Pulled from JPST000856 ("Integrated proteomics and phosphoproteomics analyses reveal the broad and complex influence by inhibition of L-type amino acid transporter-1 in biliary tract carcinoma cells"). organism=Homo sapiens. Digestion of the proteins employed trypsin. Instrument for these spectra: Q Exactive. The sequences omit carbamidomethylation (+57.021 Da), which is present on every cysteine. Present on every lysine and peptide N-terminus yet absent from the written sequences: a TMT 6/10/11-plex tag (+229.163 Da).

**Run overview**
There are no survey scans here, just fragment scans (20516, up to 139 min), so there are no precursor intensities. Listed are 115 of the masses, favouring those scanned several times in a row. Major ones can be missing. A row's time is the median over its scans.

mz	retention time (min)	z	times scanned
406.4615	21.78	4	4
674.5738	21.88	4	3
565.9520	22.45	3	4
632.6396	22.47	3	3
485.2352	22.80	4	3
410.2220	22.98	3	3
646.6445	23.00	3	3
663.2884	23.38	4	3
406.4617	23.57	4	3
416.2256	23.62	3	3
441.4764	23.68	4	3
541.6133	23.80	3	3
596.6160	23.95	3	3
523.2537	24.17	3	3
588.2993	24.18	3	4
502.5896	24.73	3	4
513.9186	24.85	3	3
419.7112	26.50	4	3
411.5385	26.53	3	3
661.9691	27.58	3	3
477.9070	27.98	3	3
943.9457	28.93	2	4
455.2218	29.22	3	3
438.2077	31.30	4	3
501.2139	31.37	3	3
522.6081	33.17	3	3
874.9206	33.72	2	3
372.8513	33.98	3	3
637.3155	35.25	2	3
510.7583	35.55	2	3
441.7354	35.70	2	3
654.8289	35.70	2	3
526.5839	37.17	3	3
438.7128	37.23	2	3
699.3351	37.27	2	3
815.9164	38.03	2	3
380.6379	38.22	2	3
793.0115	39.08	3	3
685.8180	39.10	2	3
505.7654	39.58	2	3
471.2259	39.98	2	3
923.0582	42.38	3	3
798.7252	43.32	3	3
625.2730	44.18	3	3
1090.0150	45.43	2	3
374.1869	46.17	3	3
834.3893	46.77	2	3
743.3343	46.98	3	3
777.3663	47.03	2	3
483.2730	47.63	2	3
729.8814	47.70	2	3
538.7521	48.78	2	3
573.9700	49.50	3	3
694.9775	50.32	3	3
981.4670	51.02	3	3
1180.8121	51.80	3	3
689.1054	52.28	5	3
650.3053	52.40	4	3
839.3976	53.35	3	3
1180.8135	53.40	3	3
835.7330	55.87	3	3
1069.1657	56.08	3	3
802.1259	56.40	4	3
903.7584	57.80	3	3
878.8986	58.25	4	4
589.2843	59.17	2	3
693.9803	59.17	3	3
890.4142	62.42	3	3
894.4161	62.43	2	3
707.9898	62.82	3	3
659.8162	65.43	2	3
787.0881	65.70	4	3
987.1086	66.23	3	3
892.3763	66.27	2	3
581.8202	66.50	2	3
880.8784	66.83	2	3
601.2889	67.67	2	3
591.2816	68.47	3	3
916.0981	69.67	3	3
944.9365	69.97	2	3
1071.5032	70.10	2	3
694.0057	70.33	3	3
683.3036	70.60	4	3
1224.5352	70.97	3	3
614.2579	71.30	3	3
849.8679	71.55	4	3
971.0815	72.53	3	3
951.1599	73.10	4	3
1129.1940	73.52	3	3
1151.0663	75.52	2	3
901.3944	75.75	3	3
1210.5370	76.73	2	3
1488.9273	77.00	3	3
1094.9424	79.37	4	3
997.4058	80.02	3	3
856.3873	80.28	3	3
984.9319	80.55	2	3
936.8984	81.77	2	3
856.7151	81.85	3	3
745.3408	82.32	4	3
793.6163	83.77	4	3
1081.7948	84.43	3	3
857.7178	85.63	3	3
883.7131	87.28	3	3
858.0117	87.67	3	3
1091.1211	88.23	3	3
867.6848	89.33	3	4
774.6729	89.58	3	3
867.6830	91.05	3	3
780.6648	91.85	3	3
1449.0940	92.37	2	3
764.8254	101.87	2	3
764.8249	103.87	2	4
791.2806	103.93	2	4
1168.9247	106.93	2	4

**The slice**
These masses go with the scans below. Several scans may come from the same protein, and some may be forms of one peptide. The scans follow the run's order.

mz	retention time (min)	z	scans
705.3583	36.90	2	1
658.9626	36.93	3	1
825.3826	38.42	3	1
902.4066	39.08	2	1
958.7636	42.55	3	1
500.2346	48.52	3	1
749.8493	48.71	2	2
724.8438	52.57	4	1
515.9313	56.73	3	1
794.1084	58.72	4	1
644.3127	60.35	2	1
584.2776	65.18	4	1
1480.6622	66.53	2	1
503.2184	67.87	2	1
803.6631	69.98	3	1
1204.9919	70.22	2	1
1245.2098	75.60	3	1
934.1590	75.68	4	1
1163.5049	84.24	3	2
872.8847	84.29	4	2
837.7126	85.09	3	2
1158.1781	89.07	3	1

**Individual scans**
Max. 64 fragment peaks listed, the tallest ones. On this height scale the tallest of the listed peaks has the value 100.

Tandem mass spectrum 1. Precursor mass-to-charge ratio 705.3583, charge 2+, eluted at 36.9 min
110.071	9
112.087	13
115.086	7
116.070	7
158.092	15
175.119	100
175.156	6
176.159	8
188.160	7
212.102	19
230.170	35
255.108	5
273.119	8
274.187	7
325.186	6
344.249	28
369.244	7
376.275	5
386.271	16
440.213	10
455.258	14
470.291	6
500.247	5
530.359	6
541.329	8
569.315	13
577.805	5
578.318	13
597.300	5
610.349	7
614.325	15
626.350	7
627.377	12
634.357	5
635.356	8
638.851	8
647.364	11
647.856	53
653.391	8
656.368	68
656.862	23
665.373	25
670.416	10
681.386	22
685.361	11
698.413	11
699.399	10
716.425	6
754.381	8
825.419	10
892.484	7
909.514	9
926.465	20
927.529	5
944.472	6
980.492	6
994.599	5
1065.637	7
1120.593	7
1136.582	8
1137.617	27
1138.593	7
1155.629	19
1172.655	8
Peaks accounted for: 175.119: y1+ +R, 614.325: y5+, 685.361: y6+ +A, 386.271: b1+ +R, 158.092: y1-NH3+, 273.119: y2-NH3+, 500.247: y4-NH3+, 597.300: y5-NH3+, 754.381: y7-H3PO4+, 825.419: y8-H3PO4+, 926.465: y9-H3PO4+, 470.291: b2-NH3+, 541.329: b3-NH3+, 627.377: b4-H3PO4+, 698.413: b5-H3PO4+, 909.514: b7-H3PO4+, 455.258: b7-H3PO4++, 1137.617: b9-H3PO4+, 569.315: b9-H3PO4++, 530.359: a3+, 656.368: p-H3PO4++, 212.102: internal PN, 325.186: internal PNL, 440.213: internal PNLD, 112.087: R-NH3 immonium, 230.170: tag ion
Ranking:
1. RTAS(+79.97)APNLDR (confident)
Protein: a variant or close relative of Liprin-beta-1 (PPFIBP1, Q86W92)

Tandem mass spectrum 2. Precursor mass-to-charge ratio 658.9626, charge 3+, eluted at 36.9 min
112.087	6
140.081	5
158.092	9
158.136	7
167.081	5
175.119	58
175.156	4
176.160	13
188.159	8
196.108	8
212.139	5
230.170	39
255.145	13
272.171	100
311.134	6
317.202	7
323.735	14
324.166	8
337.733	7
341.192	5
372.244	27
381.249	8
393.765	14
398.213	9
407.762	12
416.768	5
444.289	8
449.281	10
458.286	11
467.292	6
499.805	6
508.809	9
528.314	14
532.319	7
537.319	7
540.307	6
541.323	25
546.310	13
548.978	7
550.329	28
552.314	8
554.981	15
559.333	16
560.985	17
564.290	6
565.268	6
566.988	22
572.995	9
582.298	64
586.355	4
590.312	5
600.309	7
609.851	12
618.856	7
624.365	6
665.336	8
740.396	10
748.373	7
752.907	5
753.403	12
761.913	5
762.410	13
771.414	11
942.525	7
Peaks accounted for: 175.119: y1+ +R, 272.171: y2+ +P, 317.202: b1+ +S, 337.733: b2++ +K, 158.092: y1-NH3+, 255.145: y2-NH3+, 341.192: y3-H3PO4+, 398.213: y4-H3PO4+, 582.298: y6-H3PO4+, 372.244: b3-H3PO4++, 407.762: b4-H3PO4++, 458.286: b5-H3PO4++, 508.809: b6-H3PO4++, 112.087: R-NH3 immonium, 230.170: tag ion
Ranking:
1. SKS(+79.97)ATTT(+79.97)PSGS(+79.97)PR (tentative)
2. SKSAT(+79.97)TT(+79.97)PSGS(+79.97)PR (doubtful)
3. SKSATT(+79.97)T(+79.97)PSGS(+79.97)PR (doubtful)
Protein: AP2-associated protein kinase 1 (AAK1, Q2M2I8)

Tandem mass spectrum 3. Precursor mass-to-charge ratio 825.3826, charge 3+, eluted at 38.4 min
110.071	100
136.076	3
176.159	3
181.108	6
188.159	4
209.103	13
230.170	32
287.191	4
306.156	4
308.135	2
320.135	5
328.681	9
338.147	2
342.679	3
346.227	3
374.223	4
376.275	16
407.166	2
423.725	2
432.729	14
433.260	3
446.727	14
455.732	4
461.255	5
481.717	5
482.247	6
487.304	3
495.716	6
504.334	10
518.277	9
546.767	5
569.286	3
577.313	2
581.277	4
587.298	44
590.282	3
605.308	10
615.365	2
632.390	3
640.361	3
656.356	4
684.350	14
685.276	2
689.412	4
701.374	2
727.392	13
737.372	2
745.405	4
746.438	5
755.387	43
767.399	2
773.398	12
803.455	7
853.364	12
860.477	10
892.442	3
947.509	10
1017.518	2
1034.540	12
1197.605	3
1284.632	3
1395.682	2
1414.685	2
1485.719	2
Peaks accounted for: 376.275: y1+ +K, 504.334: y2+ +Q, 632.390: y3+ +Q, 689.412: y4+ +G, 746.438: y5+ +G, 803.455: y6+ +G, 860.477: y7+ +G, 947.509: y8+ +S, 1034.540: y9+ +S, 1197.605: y10+ +Y, 1284.632: y11+ +S, 287.191: b1+ +G, 374.223: b2+ +S, 461.255: b3+ +S, 518.277: b4+ +G, 685.276: b5+ +S(+79.97), 853.364: b7+ +PA, 495.716: b8++ +H, 487.304: y2-NH3+, 615.365: y3-NH3+, 1017.518: y9-NH3+, 587.298: b5-H3PO4+, 684.350: b6-H3PO4+, 755.387: b7-H3PO4+, 892.442: b8-H3PO4+, 446.727: b8-H3PO4++, 482.247: b9-H3PO4++, 546.767: b10-H3PO4++, 590.282: b11-H3PO4++, 346.227: a2+, 433.260: a3+, 181.108: internal AH-CO, 209.103: internal AH, 306.156: internal PAH, 320.135: internal HAE-H2O, 338.147: internal HAE, 110.071: H immonium, 136.076: Y immonium, 230.170: tag ion
Ranking:
1. GSSGS(+79.97)PAHAESYSSGGGGQQK (confident)
Protein: Fos-related antigen 2 (FOSL2, P15408)

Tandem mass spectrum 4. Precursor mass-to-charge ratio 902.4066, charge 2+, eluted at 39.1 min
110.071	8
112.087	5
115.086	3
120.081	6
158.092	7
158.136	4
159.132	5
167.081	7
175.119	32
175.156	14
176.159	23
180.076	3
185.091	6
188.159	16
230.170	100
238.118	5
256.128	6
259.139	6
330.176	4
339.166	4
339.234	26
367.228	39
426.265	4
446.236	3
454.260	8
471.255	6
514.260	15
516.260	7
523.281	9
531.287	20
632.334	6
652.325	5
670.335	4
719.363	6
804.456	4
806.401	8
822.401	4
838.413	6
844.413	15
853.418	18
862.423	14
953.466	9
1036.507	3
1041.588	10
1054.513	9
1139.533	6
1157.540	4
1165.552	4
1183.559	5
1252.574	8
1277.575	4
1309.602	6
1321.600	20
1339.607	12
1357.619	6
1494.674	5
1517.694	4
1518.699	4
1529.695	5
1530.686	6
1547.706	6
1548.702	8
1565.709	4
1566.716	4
Peaks accounted for: 175.119: y1+ +R, 531.287: y5+, 632.334: y6+ +T, 719.363: y7+ +S, 806.401: y8+ +S, 953.466: y9+ +F, 1054.513: y10+ +T, 1183.559: y11+ +E, 367.228: b1+ +H, 454.260: b2+ +S, 158.092: y1-NH3+, 259.139: y2-NH3+, 330.176: y3-NH3+, 514.260: y5-NH3+, 1036.507: y10-H2O+, 1165.552: y11-H2O+, 1252.574: y12-H3PO4+, 1339.607: y13-H3PO4+, 523.281: b3-H3PO4+, 652.325: b4-H3PO4+, 339.234: a1+, 426.265: a2+, 853.418: p-H3PO4++, 167.081: internal PS-H2O, 185.091: internal PS, 238.118: internal PSA-H2O, 256.128: internal PSA, 110.071: H immonium, 112.087: R-NH3 immonium, 120.081: F immonium, 230.170: tag ion
Ranking:
1. HSS(+79.97)ETFSSTPSATR (fairly confident)
2. HSSET(+79.97)FSSTPSATR (doubtful)
Protein: Insulin receptor substrate 1 (IRS1, P35568)

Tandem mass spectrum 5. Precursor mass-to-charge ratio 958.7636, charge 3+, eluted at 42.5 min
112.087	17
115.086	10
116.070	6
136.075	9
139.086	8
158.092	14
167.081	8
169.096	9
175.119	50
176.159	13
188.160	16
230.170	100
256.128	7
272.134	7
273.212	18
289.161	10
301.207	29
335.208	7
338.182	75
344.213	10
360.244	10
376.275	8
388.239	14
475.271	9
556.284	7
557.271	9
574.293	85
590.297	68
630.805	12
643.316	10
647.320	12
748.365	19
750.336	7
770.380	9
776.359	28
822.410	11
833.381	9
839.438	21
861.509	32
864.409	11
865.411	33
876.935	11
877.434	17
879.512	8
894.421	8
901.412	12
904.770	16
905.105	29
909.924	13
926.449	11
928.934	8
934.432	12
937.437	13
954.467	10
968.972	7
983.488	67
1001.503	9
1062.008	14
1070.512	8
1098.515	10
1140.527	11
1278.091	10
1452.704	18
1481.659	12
Peaks accounted for: 175.119: y1+ +R, 289.161: y2+ +N, 574.293: y5+ +PST, 301.207: b1+ +A, 388.239: b2+ +S, 475.271: b3+ +S, 590.297: b4+ +D, 647.320: b5+ +G, 776.359: b6+ +E, 833.381: b7+ +G, 934.432: b8+ +T, 158.092: y1-NH3+, 272.134: y2-NH3+, 556.284: y5-H2O+, 557.271: y5-NH3+, 643.316: y6-H3PO4+, 839.438: y8-H3PO4+, 983.488: y10-H3PO4+, 1098.515: y11-H3PO4+, 1452.704: y15-H3PO4+, 273.212: a1+, 360.244: a2+, 748.365: a6+, 169.096: internal PA, 256.128: internal PAS, 112.087: R-NH3 immonium, 230.170: tag ion
Ranking:
1. ASSDGEGTM(+15.99)SRPASVDGSPVS(+79.97)PSTNR (confident)
Protein: Insulin receptor substrate 1 (IRS1, P35568)

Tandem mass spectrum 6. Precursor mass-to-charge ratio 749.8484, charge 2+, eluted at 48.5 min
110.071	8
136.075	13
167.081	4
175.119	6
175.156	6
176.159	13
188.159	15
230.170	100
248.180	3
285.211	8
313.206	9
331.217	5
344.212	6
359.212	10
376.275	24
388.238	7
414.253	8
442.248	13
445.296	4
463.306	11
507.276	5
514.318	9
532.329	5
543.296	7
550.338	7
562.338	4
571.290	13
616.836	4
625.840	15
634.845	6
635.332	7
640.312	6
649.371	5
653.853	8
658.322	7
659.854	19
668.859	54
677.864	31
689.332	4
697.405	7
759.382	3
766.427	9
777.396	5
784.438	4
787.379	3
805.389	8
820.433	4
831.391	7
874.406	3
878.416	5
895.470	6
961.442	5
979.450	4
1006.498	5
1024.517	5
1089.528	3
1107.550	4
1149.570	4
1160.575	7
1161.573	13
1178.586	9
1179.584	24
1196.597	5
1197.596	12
Peaks accounted for: 376.275: y1+ +K, 463.306: y2+ +S, 550.338: y3+ +S, 697.405: y4+ +F, 445.296: y2-H2O+, 532.329: y3-H2O+, 766.427: y5-H3PO4+, 895.470: y6-H3PO4+, 1024.517: y7-H3PO4+, 442.248: b2-CH4SO+, 571.290: b3-CH4SO+, 230.170: tag ion
Ranking:
1. M(+15.99)EES(+79.97)FSSK (fairly confident)
Protein: Lamina-associated polypeptide 2, isoforms beta/gamma (TMPO, P42167)

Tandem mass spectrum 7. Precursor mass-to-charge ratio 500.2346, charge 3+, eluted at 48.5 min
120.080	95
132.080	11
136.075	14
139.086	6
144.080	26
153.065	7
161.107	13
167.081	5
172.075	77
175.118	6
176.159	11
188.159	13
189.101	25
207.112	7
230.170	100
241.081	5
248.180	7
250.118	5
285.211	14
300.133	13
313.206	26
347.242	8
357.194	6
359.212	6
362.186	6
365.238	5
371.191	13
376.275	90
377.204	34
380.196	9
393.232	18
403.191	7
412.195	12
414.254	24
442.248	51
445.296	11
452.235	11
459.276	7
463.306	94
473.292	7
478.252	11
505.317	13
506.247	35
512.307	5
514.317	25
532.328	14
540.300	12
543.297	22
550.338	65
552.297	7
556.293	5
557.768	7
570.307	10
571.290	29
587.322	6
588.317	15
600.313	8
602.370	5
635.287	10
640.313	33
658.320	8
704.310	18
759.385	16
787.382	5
Same neutral mass as scan 6, at another charge and at about the same time. Shared peaks include that scan's y1+, y2+ and y3+.
Peaks accounted for: 376.275: y1+ +K, 463.306: y2+ +S, 550.338: y3+ +S, 377.204: b1+ +M(+15.99), 506.247: b2+ +E, 635.287: b3+ +E, 445.296: y2-H2O+, 532.328: y3-H2O+, 442.248: b2-CH4SO+, 571.290: b3-CH4SO+, 704.310: b4-H3PO4+, 478.252: a2+, 120.080: F immonium, 230.170: tag ion
Ranking:
1. M(+15.99)EES(+79.97)FSSK (fairly confident)
Protein: Lamina-associated polypeptide 2, isoforms beta/gamma (TMPO, P42167)

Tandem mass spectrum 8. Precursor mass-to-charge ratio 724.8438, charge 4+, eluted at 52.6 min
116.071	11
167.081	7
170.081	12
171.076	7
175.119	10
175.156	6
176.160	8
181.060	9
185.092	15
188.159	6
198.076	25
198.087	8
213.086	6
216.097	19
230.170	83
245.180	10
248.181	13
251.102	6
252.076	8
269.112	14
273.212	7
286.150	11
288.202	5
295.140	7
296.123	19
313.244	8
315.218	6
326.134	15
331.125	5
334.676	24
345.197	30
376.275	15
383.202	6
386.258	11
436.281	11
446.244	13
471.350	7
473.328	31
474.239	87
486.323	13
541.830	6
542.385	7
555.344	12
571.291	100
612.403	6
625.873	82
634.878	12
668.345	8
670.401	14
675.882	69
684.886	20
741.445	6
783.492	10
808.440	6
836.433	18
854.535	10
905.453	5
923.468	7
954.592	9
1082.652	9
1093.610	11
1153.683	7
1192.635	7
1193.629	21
Peaks accounted for: 116.071: y1+ +P, 345.197: b1+ +D, 474.239: b2+ +E, 571.291: b3+ +P, 668.345: b4+ +P, 836.433: b6+ +PA, 923.468: b7+ +S, 185.092: y2-H3PO4+, 670.401: y4-H3PO4+, 783.492: y5-H3PO4+, 854.535: y6-H3PO4+, 905.453: b7-H2O+, 446.244: a2+, 808.440: a6+, 331.125: internal SQD, 542.385: internal ALK, 230.170: tag ion
Ranking:
1. DEPPPASQSTSQDCSQALKQS(+79.97)P (confident)
Protein: Transport and Golgi organization protein 1 homolog (MIA3, Q5JRA6)

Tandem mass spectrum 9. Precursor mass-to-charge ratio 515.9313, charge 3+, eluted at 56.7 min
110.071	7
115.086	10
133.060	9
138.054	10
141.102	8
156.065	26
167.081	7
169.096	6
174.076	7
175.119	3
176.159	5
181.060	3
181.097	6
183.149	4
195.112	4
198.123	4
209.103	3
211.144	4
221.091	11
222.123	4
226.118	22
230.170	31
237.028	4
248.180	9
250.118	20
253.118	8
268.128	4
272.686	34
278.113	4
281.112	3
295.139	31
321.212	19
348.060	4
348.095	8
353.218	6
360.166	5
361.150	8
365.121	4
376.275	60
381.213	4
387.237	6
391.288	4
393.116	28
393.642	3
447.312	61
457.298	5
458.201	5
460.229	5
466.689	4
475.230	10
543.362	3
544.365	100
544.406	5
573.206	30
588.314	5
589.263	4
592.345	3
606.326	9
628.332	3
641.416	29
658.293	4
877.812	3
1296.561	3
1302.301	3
Peaks accounted for: -
Ranking: unknown

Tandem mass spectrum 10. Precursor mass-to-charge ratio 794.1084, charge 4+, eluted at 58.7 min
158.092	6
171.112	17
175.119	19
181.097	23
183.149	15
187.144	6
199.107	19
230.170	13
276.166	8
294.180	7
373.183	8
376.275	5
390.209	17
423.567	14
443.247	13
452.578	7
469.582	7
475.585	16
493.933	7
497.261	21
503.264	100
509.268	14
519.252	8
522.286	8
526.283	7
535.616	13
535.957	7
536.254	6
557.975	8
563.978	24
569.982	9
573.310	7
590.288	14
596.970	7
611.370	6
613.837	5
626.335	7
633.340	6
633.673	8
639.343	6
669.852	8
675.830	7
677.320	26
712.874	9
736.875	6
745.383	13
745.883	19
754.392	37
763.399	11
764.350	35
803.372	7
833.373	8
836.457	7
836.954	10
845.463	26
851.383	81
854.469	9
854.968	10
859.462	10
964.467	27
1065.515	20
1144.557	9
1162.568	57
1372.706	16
Peaks accounted for: 175.119: y1+ +R, 276.166: y2+ +T, 390.209: y3+ +N, 519.252: y4+ +E, 590.288: y5+ +A, 677.320: y6+ +S, 764.350: y7+ +S, 851.383: y8+ +S, 964.467: y9+ +I, 1065.515: y10+ +T, 1162.568: y11+ +P, 1372.706: y13+ +PL, 522.286: b7++, 158.092: y1-NH3+, 373.183: y3-NH3+, 833.373: y8-H2O+, 1144.557: y11-H2O+, 611.370: b3-NH3+, 230.170: tag ion
Ranking:
1. LREQGTESRS(+79.97)S(+79.97)T(+79.97)PLPTISSSAENTR (doubtful)
2. LREQGTES(+79.97)RSS(+79.97)T(+79.97)PLPTISSSAENTR (doubtful)
3. LREQGTES(+79.97)RS(+79.97)ST(+79.97)PLPTISSSAENTR (doubtful)
4. LREQGTES(+79.97)RS(+79.97)S(+79.97)TPLPTISSSAENTR (doubtful)
Protein: Lamina-associated polypeptide 2, isoforms beta/gamma (TMPO, P42167), if the peptide is right

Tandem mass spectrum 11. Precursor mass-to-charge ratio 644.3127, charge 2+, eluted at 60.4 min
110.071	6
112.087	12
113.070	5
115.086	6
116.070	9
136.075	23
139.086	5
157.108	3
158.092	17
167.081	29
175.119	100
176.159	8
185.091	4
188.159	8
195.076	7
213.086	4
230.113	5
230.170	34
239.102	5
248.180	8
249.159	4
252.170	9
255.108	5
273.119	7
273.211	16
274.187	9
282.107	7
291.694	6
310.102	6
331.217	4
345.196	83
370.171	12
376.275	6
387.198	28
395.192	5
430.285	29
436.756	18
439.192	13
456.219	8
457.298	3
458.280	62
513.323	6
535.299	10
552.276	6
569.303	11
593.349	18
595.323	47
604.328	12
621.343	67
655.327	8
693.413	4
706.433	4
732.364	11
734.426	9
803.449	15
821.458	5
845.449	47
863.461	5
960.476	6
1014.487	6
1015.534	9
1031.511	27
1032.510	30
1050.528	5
Peaks accounted for: 175.119: y1+ +R, 387.198: y3+ +PD, 345.196: b1+ +D, 458.280: b2+ +I, 621.343: b3+ +Y, 734.426: b4+ +L, 157.108: y1-H2O+, 158.092: y1-NH3+, 273.119: y2-NH3+, 370.171: y3-NH3+, 456.219: y4-H3PO4+, 569.303: y5-H3PO4+, 732.364: y6-H3PO4+, 845.449: y7-H3PO4+, 803.449: b5-H3PO4+, 1015.534: b7-H3PO4+, 430.285: a2+, 593.349: a3+, 706.433: a4+, 595.323: p-H3PO4++, 185.091: internal PD-CO, 213.086: internal PD, 112.087: R-NH3 immonium, 136.075: Y immonium, 230.170: tag ion
Ranking:
1. DIYLS(+79.97)PDR (confident)
Protein: U2 small nuclear ribonucleoprotein auxiliary factor 35 kDa subunit-related protein 2 (ZRSR2, Q15696)

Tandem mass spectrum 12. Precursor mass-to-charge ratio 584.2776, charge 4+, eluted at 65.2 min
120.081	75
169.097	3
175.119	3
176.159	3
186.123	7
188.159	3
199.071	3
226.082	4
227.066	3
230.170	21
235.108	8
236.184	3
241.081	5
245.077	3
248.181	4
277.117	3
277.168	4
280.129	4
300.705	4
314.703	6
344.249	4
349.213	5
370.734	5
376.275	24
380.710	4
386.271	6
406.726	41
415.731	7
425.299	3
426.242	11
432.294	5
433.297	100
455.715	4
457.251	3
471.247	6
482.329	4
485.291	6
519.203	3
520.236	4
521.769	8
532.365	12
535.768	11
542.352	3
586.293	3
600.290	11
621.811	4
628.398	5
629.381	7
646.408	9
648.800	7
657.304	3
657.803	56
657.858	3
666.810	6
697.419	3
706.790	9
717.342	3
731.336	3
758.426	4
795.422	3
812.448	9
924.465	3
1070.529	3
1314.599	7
Peaks accounted for: 376.275: y1+ +K, 433.297: y2+ +G, 532.365: y3+ +V, 646.408: y4+ +N, 386.271: b1+ +R, 628.398: b3+ +IE, 314.703: b3++, 455.715: b5++ +S(+79.97)D, 520.236: b6++ +E, 706.790: b9++ +EED, 629.381: y4-NH3+, 758.426: y5-NH3+, 482.329: b2-NH3+, 697.419: b4-H3PO4+, 349.213: b4-H3PO4++, 812.448: b5-H3PO4+, 406.726: b5-H3PO4++, 471.247: b6-H3PO4++, 1070.529: b7-H3PO4+, 535.768: b7-H3PO4++, 600.290: b8-H3PO4++, 1314.599: b9-H3PO4+, 657.803: b9-H3PO4++, 731.336: b10-H3PO4++, 227.066: internal DE-H2O, 245.077: internal DE, 277.117: internal FE, 120.081: F immonium, 230.170: tag ion
Ranking:
1. RIES(+79.97)DEEEDFENVGK (confident)
Protein: Remodeling and spacing factor 1 (RSF1, Q96T23)

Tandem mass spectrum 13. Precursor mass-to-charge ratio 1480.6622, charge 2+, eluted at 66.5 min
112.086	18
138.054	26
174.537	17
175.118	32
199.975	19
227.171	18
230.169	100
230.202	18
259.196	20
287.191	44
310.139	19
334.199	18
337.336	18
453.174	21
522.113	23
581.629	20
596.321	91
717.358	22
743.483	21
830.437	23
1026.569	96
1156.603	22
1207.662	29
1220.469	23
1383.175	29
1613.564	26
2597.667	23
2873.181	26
Peaks accounted for: 175.118: y1+ +R, 717.358: y9+, 1026.569: y12+ +PVL, 287.191: b1+ +G, 596.321: b4+ +PPD, 259.196: a1+, 310.139: internal PPD, 112.086: R-NH3 immonium, 230.169: tag ion
Ranking:
1. GPPDFSS(+79.97)DEEREPT(+79.97)PVLGSGAAAAGR with an M+1 precursor (doubtful)
2. GPPDFS(+79.97)SDEEREPT(+79.97)PVLGSGAAAAGR with an M+1 precursor (doubtful)
Protein: Lamina-associated polypeptide 2, isoforms beta/gamma (TMPO, P42167), if the peptide is right

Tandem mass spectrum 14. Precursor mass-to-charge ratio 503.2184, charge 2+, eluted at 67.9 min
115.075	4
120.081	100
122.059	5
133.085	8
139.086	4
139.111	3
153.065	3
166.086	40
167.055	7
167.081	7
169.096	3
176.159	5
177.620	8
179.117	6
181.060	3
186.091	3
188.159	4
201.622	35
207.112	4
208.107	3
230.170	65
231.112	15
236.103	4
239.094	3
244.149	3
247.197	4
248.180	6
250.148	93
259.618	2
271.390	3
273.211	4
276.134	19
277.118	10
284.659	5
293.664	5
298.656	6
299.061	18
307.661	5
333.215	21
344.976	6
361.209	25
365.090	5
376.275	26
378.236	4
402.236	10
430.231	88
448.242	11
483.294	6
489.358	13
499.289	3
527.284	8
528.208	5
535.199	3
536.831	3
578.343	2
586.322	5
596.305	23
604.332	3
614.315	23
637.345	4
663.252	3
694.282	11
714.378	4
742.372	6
Peaks accounted for: -
Ranking: not identified

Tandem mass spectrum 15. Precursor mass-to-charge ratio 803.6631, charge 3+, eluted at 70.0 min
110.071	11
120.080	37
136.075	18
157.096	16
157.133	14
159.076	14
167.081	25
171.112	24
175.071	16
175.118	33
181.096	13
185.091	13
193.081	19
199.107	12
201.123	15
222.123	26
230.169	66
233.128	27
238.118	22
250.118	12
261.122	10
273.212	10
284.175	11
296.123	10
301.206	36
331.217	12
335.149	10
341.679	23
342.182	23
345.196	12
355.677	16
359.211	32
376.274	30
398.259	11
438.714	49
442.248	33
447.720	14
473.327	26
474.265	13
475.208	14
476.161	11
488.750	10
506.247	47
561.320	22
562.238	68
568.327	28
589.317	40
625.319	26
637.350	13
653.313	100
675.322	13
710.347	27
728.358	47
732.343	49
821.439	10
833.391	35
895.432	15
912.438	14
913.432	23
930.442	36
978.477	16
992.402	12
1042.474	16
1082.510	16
Peaks accounted for: 175.118: y1+ +R, 335.149: y2+ +C, 359.211: b1+ +E, 506.247: b2+ +M(+15.99), 653.313: b3+ +F, 913.432: b5+ +PY, 1042.474: b6+ +E, 475.208: y4-H3PO4+, 562.238: y5-H3PO4+, 675.322: y6-H3PO4+, 732.343: y7-H3PO4+, 833.391: y8-H3PO4+, 930.442: y9-H3PO4+, 442.248: b2-CH4SO+, 589.317: b3-CH4SO+, 978.477: b6-CH4SO+, 331.217: a1+, 625.319: a3+, 120.080: F immonium, 136.075: Y immonium, 230.169: tag ion
Ranking:
1. EM(+15.99)FPYEAST(+79.97)PTGISAS(+79.97)CR (tentative)
2. EM(+15.99)FPYEAS(+79.97)TPTGISAS(+79.97)CR (doubtful)
3. EM(+15.99)FPYEAST(+79.97)PTGIS(+79.97)ASCR (doubtful)
Protein: Lamina-associated polypeptide 2, isoforms beta/gamma (TMPO, P42167)

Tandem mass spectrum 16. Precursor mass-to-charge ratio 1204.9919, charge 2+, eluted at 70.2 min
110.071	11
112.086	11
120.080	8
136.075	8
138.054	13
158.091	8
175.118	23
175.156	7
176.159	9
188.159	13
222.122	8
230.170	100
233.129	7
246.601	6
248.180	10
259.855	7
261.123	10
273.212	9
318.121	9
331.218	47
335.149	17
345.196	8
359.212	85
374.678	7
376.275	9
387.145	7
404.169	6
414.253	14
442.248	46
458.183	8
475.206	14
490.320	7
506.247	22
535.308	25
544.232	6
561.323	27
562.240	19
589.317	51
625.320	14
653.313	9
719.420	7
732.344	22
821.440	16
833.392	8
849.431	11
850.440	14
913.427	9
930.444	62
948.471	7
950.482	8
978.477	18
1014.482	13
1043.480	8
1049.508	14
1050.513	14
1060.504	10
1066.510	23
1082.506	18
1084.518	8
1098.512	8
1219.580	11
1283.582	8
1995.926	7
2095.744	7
Peaks accounted for: 175.118: y1+ +R, 335.149: y2+ +C, 359.212: b1+ +E, 506.247: b2+ +M(+15.99), 653.313: b3+ +F, 913.427: b5+ +PY, 158.091: y1-NH3+, 318.121: y2-NH3+, 404.169: y3-H3PO4+, 475.206: y4-H3PO4+, 562.240: y5-H3PO4+, 833.392: y8-H3PO4+, 930.444: y9-H3PO4+, 442.248: b2-CH4SO+, 589.317: b3-CH4SO+, 849.431: b5-CH4SO+, 978.477: b6-CH4SO+, 1049.508: b7-CH4SO+, 1283.582: b9-H3PO4+, 331.218: a1+, 625.320: a3+, 112.086: R-NH3 immonium, 120.080: F immonium, 136.075: Y immonium, 230.170: tag ion, 1050.513: b7-CH4SO+ 13C
Ranking:
1. EM(+15.99)FPYEAST(+79.97)PTGISAS(+79.97)CR (leaning)
2. EM(+15.99)FPYEAS(+79.97)TPTGISAS(+79.97)CR (doubtful)
Protein: Lamina-associated polypeptide 2, isoforms beta/gamma (TMPO, P42167)

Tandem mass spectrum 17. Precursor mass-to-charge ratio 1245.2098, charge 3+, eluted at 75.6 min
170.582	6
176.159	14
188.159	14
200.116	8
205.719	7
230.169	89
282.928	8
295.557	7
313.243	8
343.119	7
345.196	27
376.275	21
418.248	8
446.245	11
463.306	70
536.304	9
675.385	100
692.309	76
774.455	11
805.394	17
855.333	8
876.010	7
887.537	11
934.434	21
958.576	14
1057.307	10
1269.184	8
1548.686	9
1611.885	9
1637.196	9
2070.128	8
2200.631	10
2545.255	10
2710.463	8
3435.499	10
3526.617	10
Peaks accounted for: 376.275: y1+ +K, 463.306: y2+ +S, 675.385: y4+ +PD, 774.455: y5+ +V, 887.537: y6+ +L, 958.576: y7+ +A, 345.196: b1+ +D, 446.245: b2+ +T, 692.309: b4+ +MD, 805.394: b5+ +L, 934.434: b6+ +E, 418.248: a2+, 230.169: tag ion
Ranking:
1. DTMDLESS(+79.97)SS(+79.97)EEEKEDDDDALVPDSK (doubtful)
2. DTMDLES(+79.97)SSS(+79.97)EEEKEDDDDALVPDSK (doubtful)
3. DTMDLES(+79.97)S(+79.97)SSEEEKEDDDDALVPDSK (doubtful)
4. DTMDLES(+79.97)SS(+79.97)SEEEKEDDDDALVPDSK (doubtful)
Protein: Transport and Golgi organization protein 1 homolog (MIA3, Q5JRA6), if the peptide is right

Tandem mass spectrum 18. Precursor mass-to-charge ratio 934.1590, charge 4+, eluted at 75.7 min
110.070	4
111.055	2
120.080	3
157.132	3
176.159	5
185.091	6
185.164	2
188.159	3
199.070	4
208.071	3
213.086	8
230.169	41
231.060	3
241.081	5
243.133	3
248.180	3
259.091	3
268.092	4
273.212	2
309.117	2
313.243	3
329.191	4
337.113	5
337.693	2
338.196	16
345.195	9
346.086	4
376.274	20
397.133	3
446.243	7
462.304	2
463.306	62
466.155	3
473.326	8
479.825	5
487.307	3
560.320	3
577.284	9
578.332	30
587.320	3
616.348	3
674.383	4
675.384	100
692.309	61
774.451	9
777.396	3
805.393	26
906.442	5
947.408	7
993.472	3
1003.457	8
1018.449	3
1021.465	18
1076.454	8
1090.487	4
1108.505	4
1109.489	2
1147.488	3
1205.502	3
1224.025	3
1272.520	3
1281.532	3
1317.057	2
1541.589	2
Peaks accounted for: 376.274: y1+ +K, 463.306: y2+ +S, 578.332: y3+ +D, 675.384: y4+ +P, 338.196: y4++, 774.451: y5+ +V, 345.195: b1+ +D, 446.243: b2+ +T, 577.284: b3+ +M, 692.309: b4+ +D, 805.393: b5+ +L, 1021.465: b7+ +ES, 1108.505: b8+ +S, 560.320: y3-H2O+, 329.191: y4-H2O++, 1003.457: b7-H2O+, 1090.487: b8-H2O+, 777.396: a5+, 993.472: a7+, 185.091: internal PD-CO, 213.086: internal PD, 231.060: internal DD, 241.081: internal EE-H2O, 243.133: internal LE, 259.091: internal EE, 346.086: internal DDD, 487.307: internal EK, 616.348: internal EEK, 230.169: tag ion
Ranking:
1. DTMDLESSS(+79.97)S(+79.97)EEEKEDDDDALVPDSK (leaning)
2. DTMDLESS(+79.97)S(+79.97)SEEEKEDDDDALVPDSK (doubtful)
3. DTMDLESS(+79.97)SS(+79.97)EEEKEDDDDALVPDSK (doubtful)
Protein: Transport and Golgi organization protein 1 homolog (MIA3, Q5JRA6)

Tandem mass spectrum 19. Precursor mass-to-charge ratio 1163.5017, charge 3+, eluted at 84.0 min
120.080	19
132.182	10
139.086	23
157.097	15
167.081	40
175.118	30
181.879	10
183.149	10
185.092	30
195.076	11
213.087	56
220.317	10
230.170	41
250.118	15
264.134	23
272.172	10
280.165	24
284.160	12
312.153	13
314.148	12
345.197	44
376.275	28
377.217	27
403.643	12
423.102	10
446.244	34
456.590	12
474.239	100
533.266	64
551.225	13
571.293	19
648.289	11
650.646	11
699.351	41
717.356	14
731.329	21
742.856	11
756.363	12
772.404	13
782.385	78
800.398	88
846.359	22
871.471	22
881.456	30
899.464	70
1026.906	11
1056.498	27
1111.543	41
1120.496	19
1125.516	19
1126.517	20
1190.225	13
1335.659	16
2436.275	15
Peaks accounted for: 175.118: y1+ +R, 533.266: y4+ +TQE, 648.289: y5+ +D, 1120.496: y9+, 345.197: b1+ +D, 474.239: b2+ +E, 571.293: b3+ +P, 699.351: b4+ +Q, 800.398: b5+ +T, 899.464: b6+ +V, 1111.543: b8+ +PD, 731.329: y6-CH4SO+, 846.359: y7-CH4SO+, 1056.498: y9-CH4SO+, 782.385: b5-H2O+, 881.456: b6-H2O+, 446.244: a2+, 772.404: a5+, 871.471: a6+, 157.097: internal PS-CO, 167.081: internal PS-H2O, 185.092: internal PS, 213.087: internal PD, 284.160: internal VPS, 312.153: internal VPD, 120.080: F immonium, 230.170: tag ion
Ranking:
1. DEPQTVPDVPSFGES(+79.97)PPLS(+79.97)PIDM(+15.99)DTQER (tentative)
2. DEPQTVPDVPS(+79.97)FGESPPLS(+79.97)PIDM(+15.99)DTQER (doubtful)
3. DEPQTVPDVPS(+79.97)FGES(+79.97)PPLSPIDM(+15.99)DTQER (doubtful)
Protein: Transcription factor JunD (JUND, P17535)

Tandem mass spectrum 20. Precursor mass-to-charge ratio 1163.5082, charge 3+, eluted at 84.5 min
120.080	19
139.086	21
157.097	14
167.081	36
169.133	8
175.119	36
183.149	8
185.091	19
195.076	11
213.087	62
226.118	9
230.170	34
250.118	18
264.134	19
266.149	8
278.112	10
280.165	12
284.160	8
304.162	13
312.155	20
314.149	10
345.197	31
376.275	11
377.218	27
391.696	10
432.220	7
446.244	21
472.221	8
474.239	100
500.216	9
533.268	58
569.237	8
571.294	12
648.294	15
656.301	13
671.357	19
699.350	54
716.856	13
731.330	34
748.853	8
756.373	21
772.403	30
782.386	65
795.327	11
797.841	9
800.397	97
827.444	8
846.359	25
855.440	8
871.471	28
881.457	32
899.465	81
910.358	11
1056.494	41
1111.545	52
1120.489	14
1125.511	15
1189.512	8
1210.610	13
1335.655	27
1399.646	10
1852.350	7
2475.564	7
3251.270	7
Peaks accounted for: 175.119: y1+ +R, 304.162: y2+ +E, 432.220: y3+ +Q, 533.268: y4+ +T, 648.294: y5+ +D, 795.327: y6+ +M(+15.99), 910.358: y7+ +D, 1120.489: y9+ +PI, 797.841: y13++, 345.197: b1+ +D, 474.239: b2+ +E, 571.294: b3+ +P, 699.350: b4+ +Q, 800.397: b5+ +T, 899.465: b6+ +V, 1111.545: b8+ +PD, 1210.610: b9+ +V, 731.330: y6-CH4SO+, 846.359: y7-CH4SO+, 1056.494: y9-CH4SO+, 1189.512: y10-H3PO4+, 1399.646: y12-H3PO4+, 748.853: y13-H3PO4++, 782.386: b5-H2O+, 881.457: b6-H2O+, 446.244: a2+, 671.357: a4+, 772.403: a5+, 871.471: a6+, 157.097: internal PS-CO, 167.081: internal PS-H2O, 185.091: internal PS, 213.087: internal PD, 226.118: internal PQ, 266.149: internal VPS-H2O, 284.160: internal VPS, 312.155: internal VPD, 120.080: F immonium, 230.170: tag ion
Ranking:
1. DEPQTVPDVPSFGES(+79.97)PPLS(+79.97)PIDM(+15.99)DTQER (leaning)
2. DEPQTVPDVPS(+79.97)FGESPPLS(+79.97)PIDM(+15.99)DTQER (doubtful)
Protein: Transcription factor JunD (JUND, P17535)

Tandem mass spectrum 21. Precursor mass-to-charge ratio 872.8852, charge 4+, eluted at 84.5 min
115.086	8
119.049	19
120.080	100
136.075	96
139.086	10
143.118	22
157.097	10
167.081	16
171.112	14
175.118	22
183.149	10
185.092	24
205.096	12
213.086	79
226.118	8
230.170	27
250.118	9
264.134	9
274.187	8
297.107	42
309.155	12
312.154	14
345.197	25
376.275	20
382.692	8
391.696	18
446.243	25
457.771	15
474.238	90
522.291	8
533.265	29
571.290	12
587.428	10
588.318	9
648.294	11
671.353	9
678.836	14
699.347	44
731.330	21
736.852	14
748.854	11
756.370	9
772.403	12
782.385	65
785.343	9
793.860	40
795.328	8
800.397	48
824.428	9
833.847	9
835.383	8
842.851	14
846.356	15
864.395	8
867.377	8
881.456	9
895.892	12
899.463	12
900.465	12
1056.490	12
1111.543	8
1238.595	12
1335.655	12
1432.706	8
Peaks accounted for: 175.118: y1+ +R, 533.265: y4+ +TQE, 648.294: y5+ +D, 795.328: y6+ +M(+15.99), 345.197: b1+ +D, 474.238: b2+ +E, 571.290: b3+ +P, 699.347: b4+ +Q, 800.397: b5+ +T, 899.463: b6+ +V, 1111.543: b8+ +PD, 731.330: y6-CH4SO+, 846.356: y7-CH4SO+, 1056.490: y9-CH4SO+, 748.854: y13-H3PO4++, 782.385: b5-H2O+, 881.456: b6-H2O+, 446.243: a2+, 671.353: a4+, 772.403: a5+, 312.154: internal VPD, 120.080: F immonium, 230.170: tag ion, 900.465: b6+ 13C
Ranking:
1. DEPQTVPDVPSFGES(+79.97)PPLS(+79.97)PIDM(+15.99)DTQER (leaning)
2. DEPQTVPDVPS(+79.97)FGESPPLS(+79.97)PIDM(+15.99)DTQER (doubtful)
Protein: Transcription factor JunD (JUND, P17535)

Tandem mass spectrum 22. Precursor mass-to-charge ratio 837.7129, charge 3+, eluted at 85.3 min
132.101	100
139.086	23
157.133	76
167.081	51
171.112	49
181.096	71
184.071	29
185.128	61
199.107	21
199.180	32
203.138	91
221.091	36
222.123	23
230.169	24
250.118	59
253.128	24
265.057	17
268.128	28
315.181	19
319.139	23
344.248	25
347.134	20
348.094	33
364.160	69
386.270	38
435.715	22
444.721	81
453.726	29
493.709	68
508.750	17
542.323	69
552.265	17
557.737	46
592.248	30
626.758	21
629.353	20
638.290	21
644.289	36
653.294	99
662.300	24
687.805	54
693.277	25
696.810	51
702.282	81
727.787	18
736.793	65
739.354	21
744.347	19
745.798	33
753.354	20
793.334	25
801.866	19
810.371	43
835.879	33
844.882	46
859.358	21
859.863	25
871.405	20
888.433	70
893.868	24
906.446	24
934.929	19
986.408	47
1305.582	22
Peaks accounted for: 132.101: y1+ +L, 203.138: y2+ +A, 386.270: b1+ +R, 986.408: b7+, 493.709: b7++, 557.737: b8++ +Q, 702.282: b11++ +SSD, 745.798: b12++ +S, 859.358: b14++ +LN, 185.128: y2-H2O+, 542.323: b3-H3PO4+, 629.353: b4-H3PO4+, 315.181: b4-H3PO4++, 888.433: b7-H3PO4+, 444.721: b7-H3PO4++, 508.750: b8-H3PO4++, 552.265: b9-H3PO4++, 592.248: b9-H2O++, 1305.582: b11-H3PO4+, 653.294: b11-H3PO4++, 693.277: b11-H2O++, 696.810: b12-H3PO4++, 736.793: b12-H2O++, 753.354: b13-H3PO4++, 793.334: b13-H2O++, 810.371: b14-H3PO4++, 893.868: b15-H3PO4++, 171.112: internal PT-CO, 181.096: internal PT-H2O, 199.107: internal PT, 265.057: internal S(+79.97)P, 230.169: tag ion, 859.863: b14++ 13C
Ranking:
1. RSS(+79.97)SSGDQSSDSLNS(+79.97)PTLLAL (tentative)
2. RSSS(+79.97)SGDQSSDSLNS(+79.97)PTLLAL (doubtful)
3. RS(+79.97)SSSGDQSSDSLNS(+79.97)PTLLAL (doubtful)
4. RSSSS(+79.97)GDQSSDSLNS(+79.97)PTLLAL (doubtful)
Protein: Fos-related antigen 2 (FOSL2, P15408)

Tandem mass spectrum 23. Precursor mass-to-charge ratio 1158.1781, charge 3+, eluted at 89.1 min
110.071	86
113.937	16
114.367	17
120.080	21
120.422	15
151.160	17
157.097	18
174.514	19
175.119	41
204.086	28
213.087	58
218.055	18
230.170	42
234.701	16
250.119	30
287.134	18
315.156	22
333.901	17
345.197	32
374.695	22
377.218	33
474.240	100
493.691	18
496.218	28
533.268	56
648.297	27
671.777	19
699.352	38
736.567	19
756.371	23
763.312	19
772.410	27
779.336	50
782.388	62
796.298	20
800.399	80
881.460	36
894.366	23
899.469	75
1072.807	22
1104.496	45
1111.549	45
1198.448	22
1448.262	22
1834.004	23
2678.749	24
Peaks accounted for: 175.119: y1+ +R, 533.268: y4+ +TQE, 648.297: y5+ +D, 779.336: y6+ +M, 894.366: y7+ +D, 1104.496: y9+ +PI, 345.197: b1+ +D, 474.240: b2+ +E, 699.352: b4+ +PQ, 800.399: b5+ +T, 899.469: b6+ +V, 1111.549: b8+ +PD, 287.134: y2-NH3+, 782.388: b5-H2O+, 881.460: b6-H2O+, 772.410: a5+, 213.087: internal PD, 120.080: F immonium, 230.170: tag ion
Ranking:
1. DEPQTVPDVPSFGES(+79.97)PPLS(+79.97)PIDMDTQER (tentative)
2. DEPQTVPDVPS(+79.97)FGESPPLS(+79.97)PIDMDTQER (doubtful)
3. DEPQTVPDVPS(+79.97)FGES(+79.97)PPLSPIDMDTQER (doubtful)
Protein: Transcription factor JunD (JUND, P17535)

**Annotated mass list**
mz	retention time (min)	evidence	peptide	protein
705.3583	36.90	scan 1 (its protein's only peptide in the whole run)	RTAS(+79.97)APNLDR	a variant or close relative of PPFIBP1 (rests on one peptide)
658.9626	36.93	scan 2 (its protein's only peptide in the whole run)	SKS(+79.97)ATTT(+79.97)PSGS(+79.97)PR (site uncertain)	AAK1 (rests on one peptide)
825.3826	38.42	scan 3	GSSGS(+79.97)PAHAESYSSGGGGQQK	FOSL2
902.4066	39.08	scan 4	HSS(+79.97)ETFSSTPSATR (site uncertain)	IRS1
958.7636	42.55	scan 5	ASSDGEGTM(+15.99)SRPASVDGSPVS(+79.97)PSTNR	IRS1
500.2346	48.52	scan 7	M(+15.99)EES(+79.97)FSSK	TMPO
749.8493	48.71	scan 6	M(+15.99)EES(+79.97)FSSK	TMPO
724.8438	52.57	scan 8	DEPPPASQSTSQDCSQALKQS(+79.97)P	MIA3
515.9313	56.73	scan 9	unknown	-
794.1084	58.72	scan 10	LREQGTESRS(+79.97)S(+79.97)T(+79.97)PLPTISSSAENTR (only a guess)	TMPO, if the peptide is right
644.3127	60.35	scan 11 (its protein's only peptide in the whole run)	DIYLS(+79.97)PDR	ZRSR2 (rests on one peptide)
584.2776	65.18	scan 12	RIES(+79.97)DEEEDFENVGK	RSF1
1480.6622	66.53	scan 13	GPPDFSS(+79.97)DEEREPT(+79.97)PVLGSGAAAAGR with an M+1 precursor (only a guess)	TMPO, if the peptide is right
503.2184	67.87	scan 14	unknown	-
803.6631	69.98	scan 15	EM(+15.99)FPYEAST(+79.97)PTGISAS(+79.97)CR (site uncertain)	TMPO
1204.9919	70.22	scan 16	EM(+15.99)FPYEAST(+79.97)PTGISAS(+79.97)CR (site uncertain)	TMPO
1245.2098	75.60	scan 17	DTMDLESS(+79.97)SS(+79.97)EEEKEDDDDALVPDSK (only a guess)	MIA3, if the peptide is right
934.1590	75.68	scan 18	DTMDLESSS(+79.97)S(+79.97)EEEKEDDDDALVPDSK (site uncertain)	MIA3
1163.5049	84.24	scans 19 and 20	DEPQTVPDVPSFGES(+79.97)PPLS(+79.97)PIDM(+15.99)DTQER (site uncertain)	JUND
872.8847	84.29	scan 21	DEPQTVPDVPSFGES(+79.97)PPLS(+79.97)PIDM(+15.99)DTQER (site uncertain)	JUND
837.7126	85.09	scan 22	RSS(+79.97)SSGDQSSDSLNS(+79.97)PTLLAL (site uncertain)	FOSL2
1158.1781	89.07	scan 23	DEPQTVPDVPSFGES(+79.97)PPLS(+79.97)PIDMDTQER (site uncertain)	JUND

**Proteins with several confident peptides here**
- Scans 3 and 22: 2 peptides of Fos-related antigen 2 (FOSL2, P15408). These scans cover residues 15-35 and 306-326 of its 326 residues.
- Scans 4 and 5: 2 peptides of Insulin receptor substrate 1 (IRS1, P35568). These scans cover residues 328-353 and 1099-1112 of its 1242 residues.
- Scans 6, 7, 15 and 16: 2 peptides of Lamina-associated polypeptide 2, isoforms beta/gamma (TMPO, P42167). These scans cover residues 347-364 and 382-389 of its 454 residues. Scans 10 and 13 may belong here too.
- Scans 8 and 18: 2 peptides of Transport and Golgi organization protein 1 homolog (MIA3, Q5JRA6). These scans cover residues 399-424 and 1886-1907 of its 1907 residues. Scan 17 may belong here too.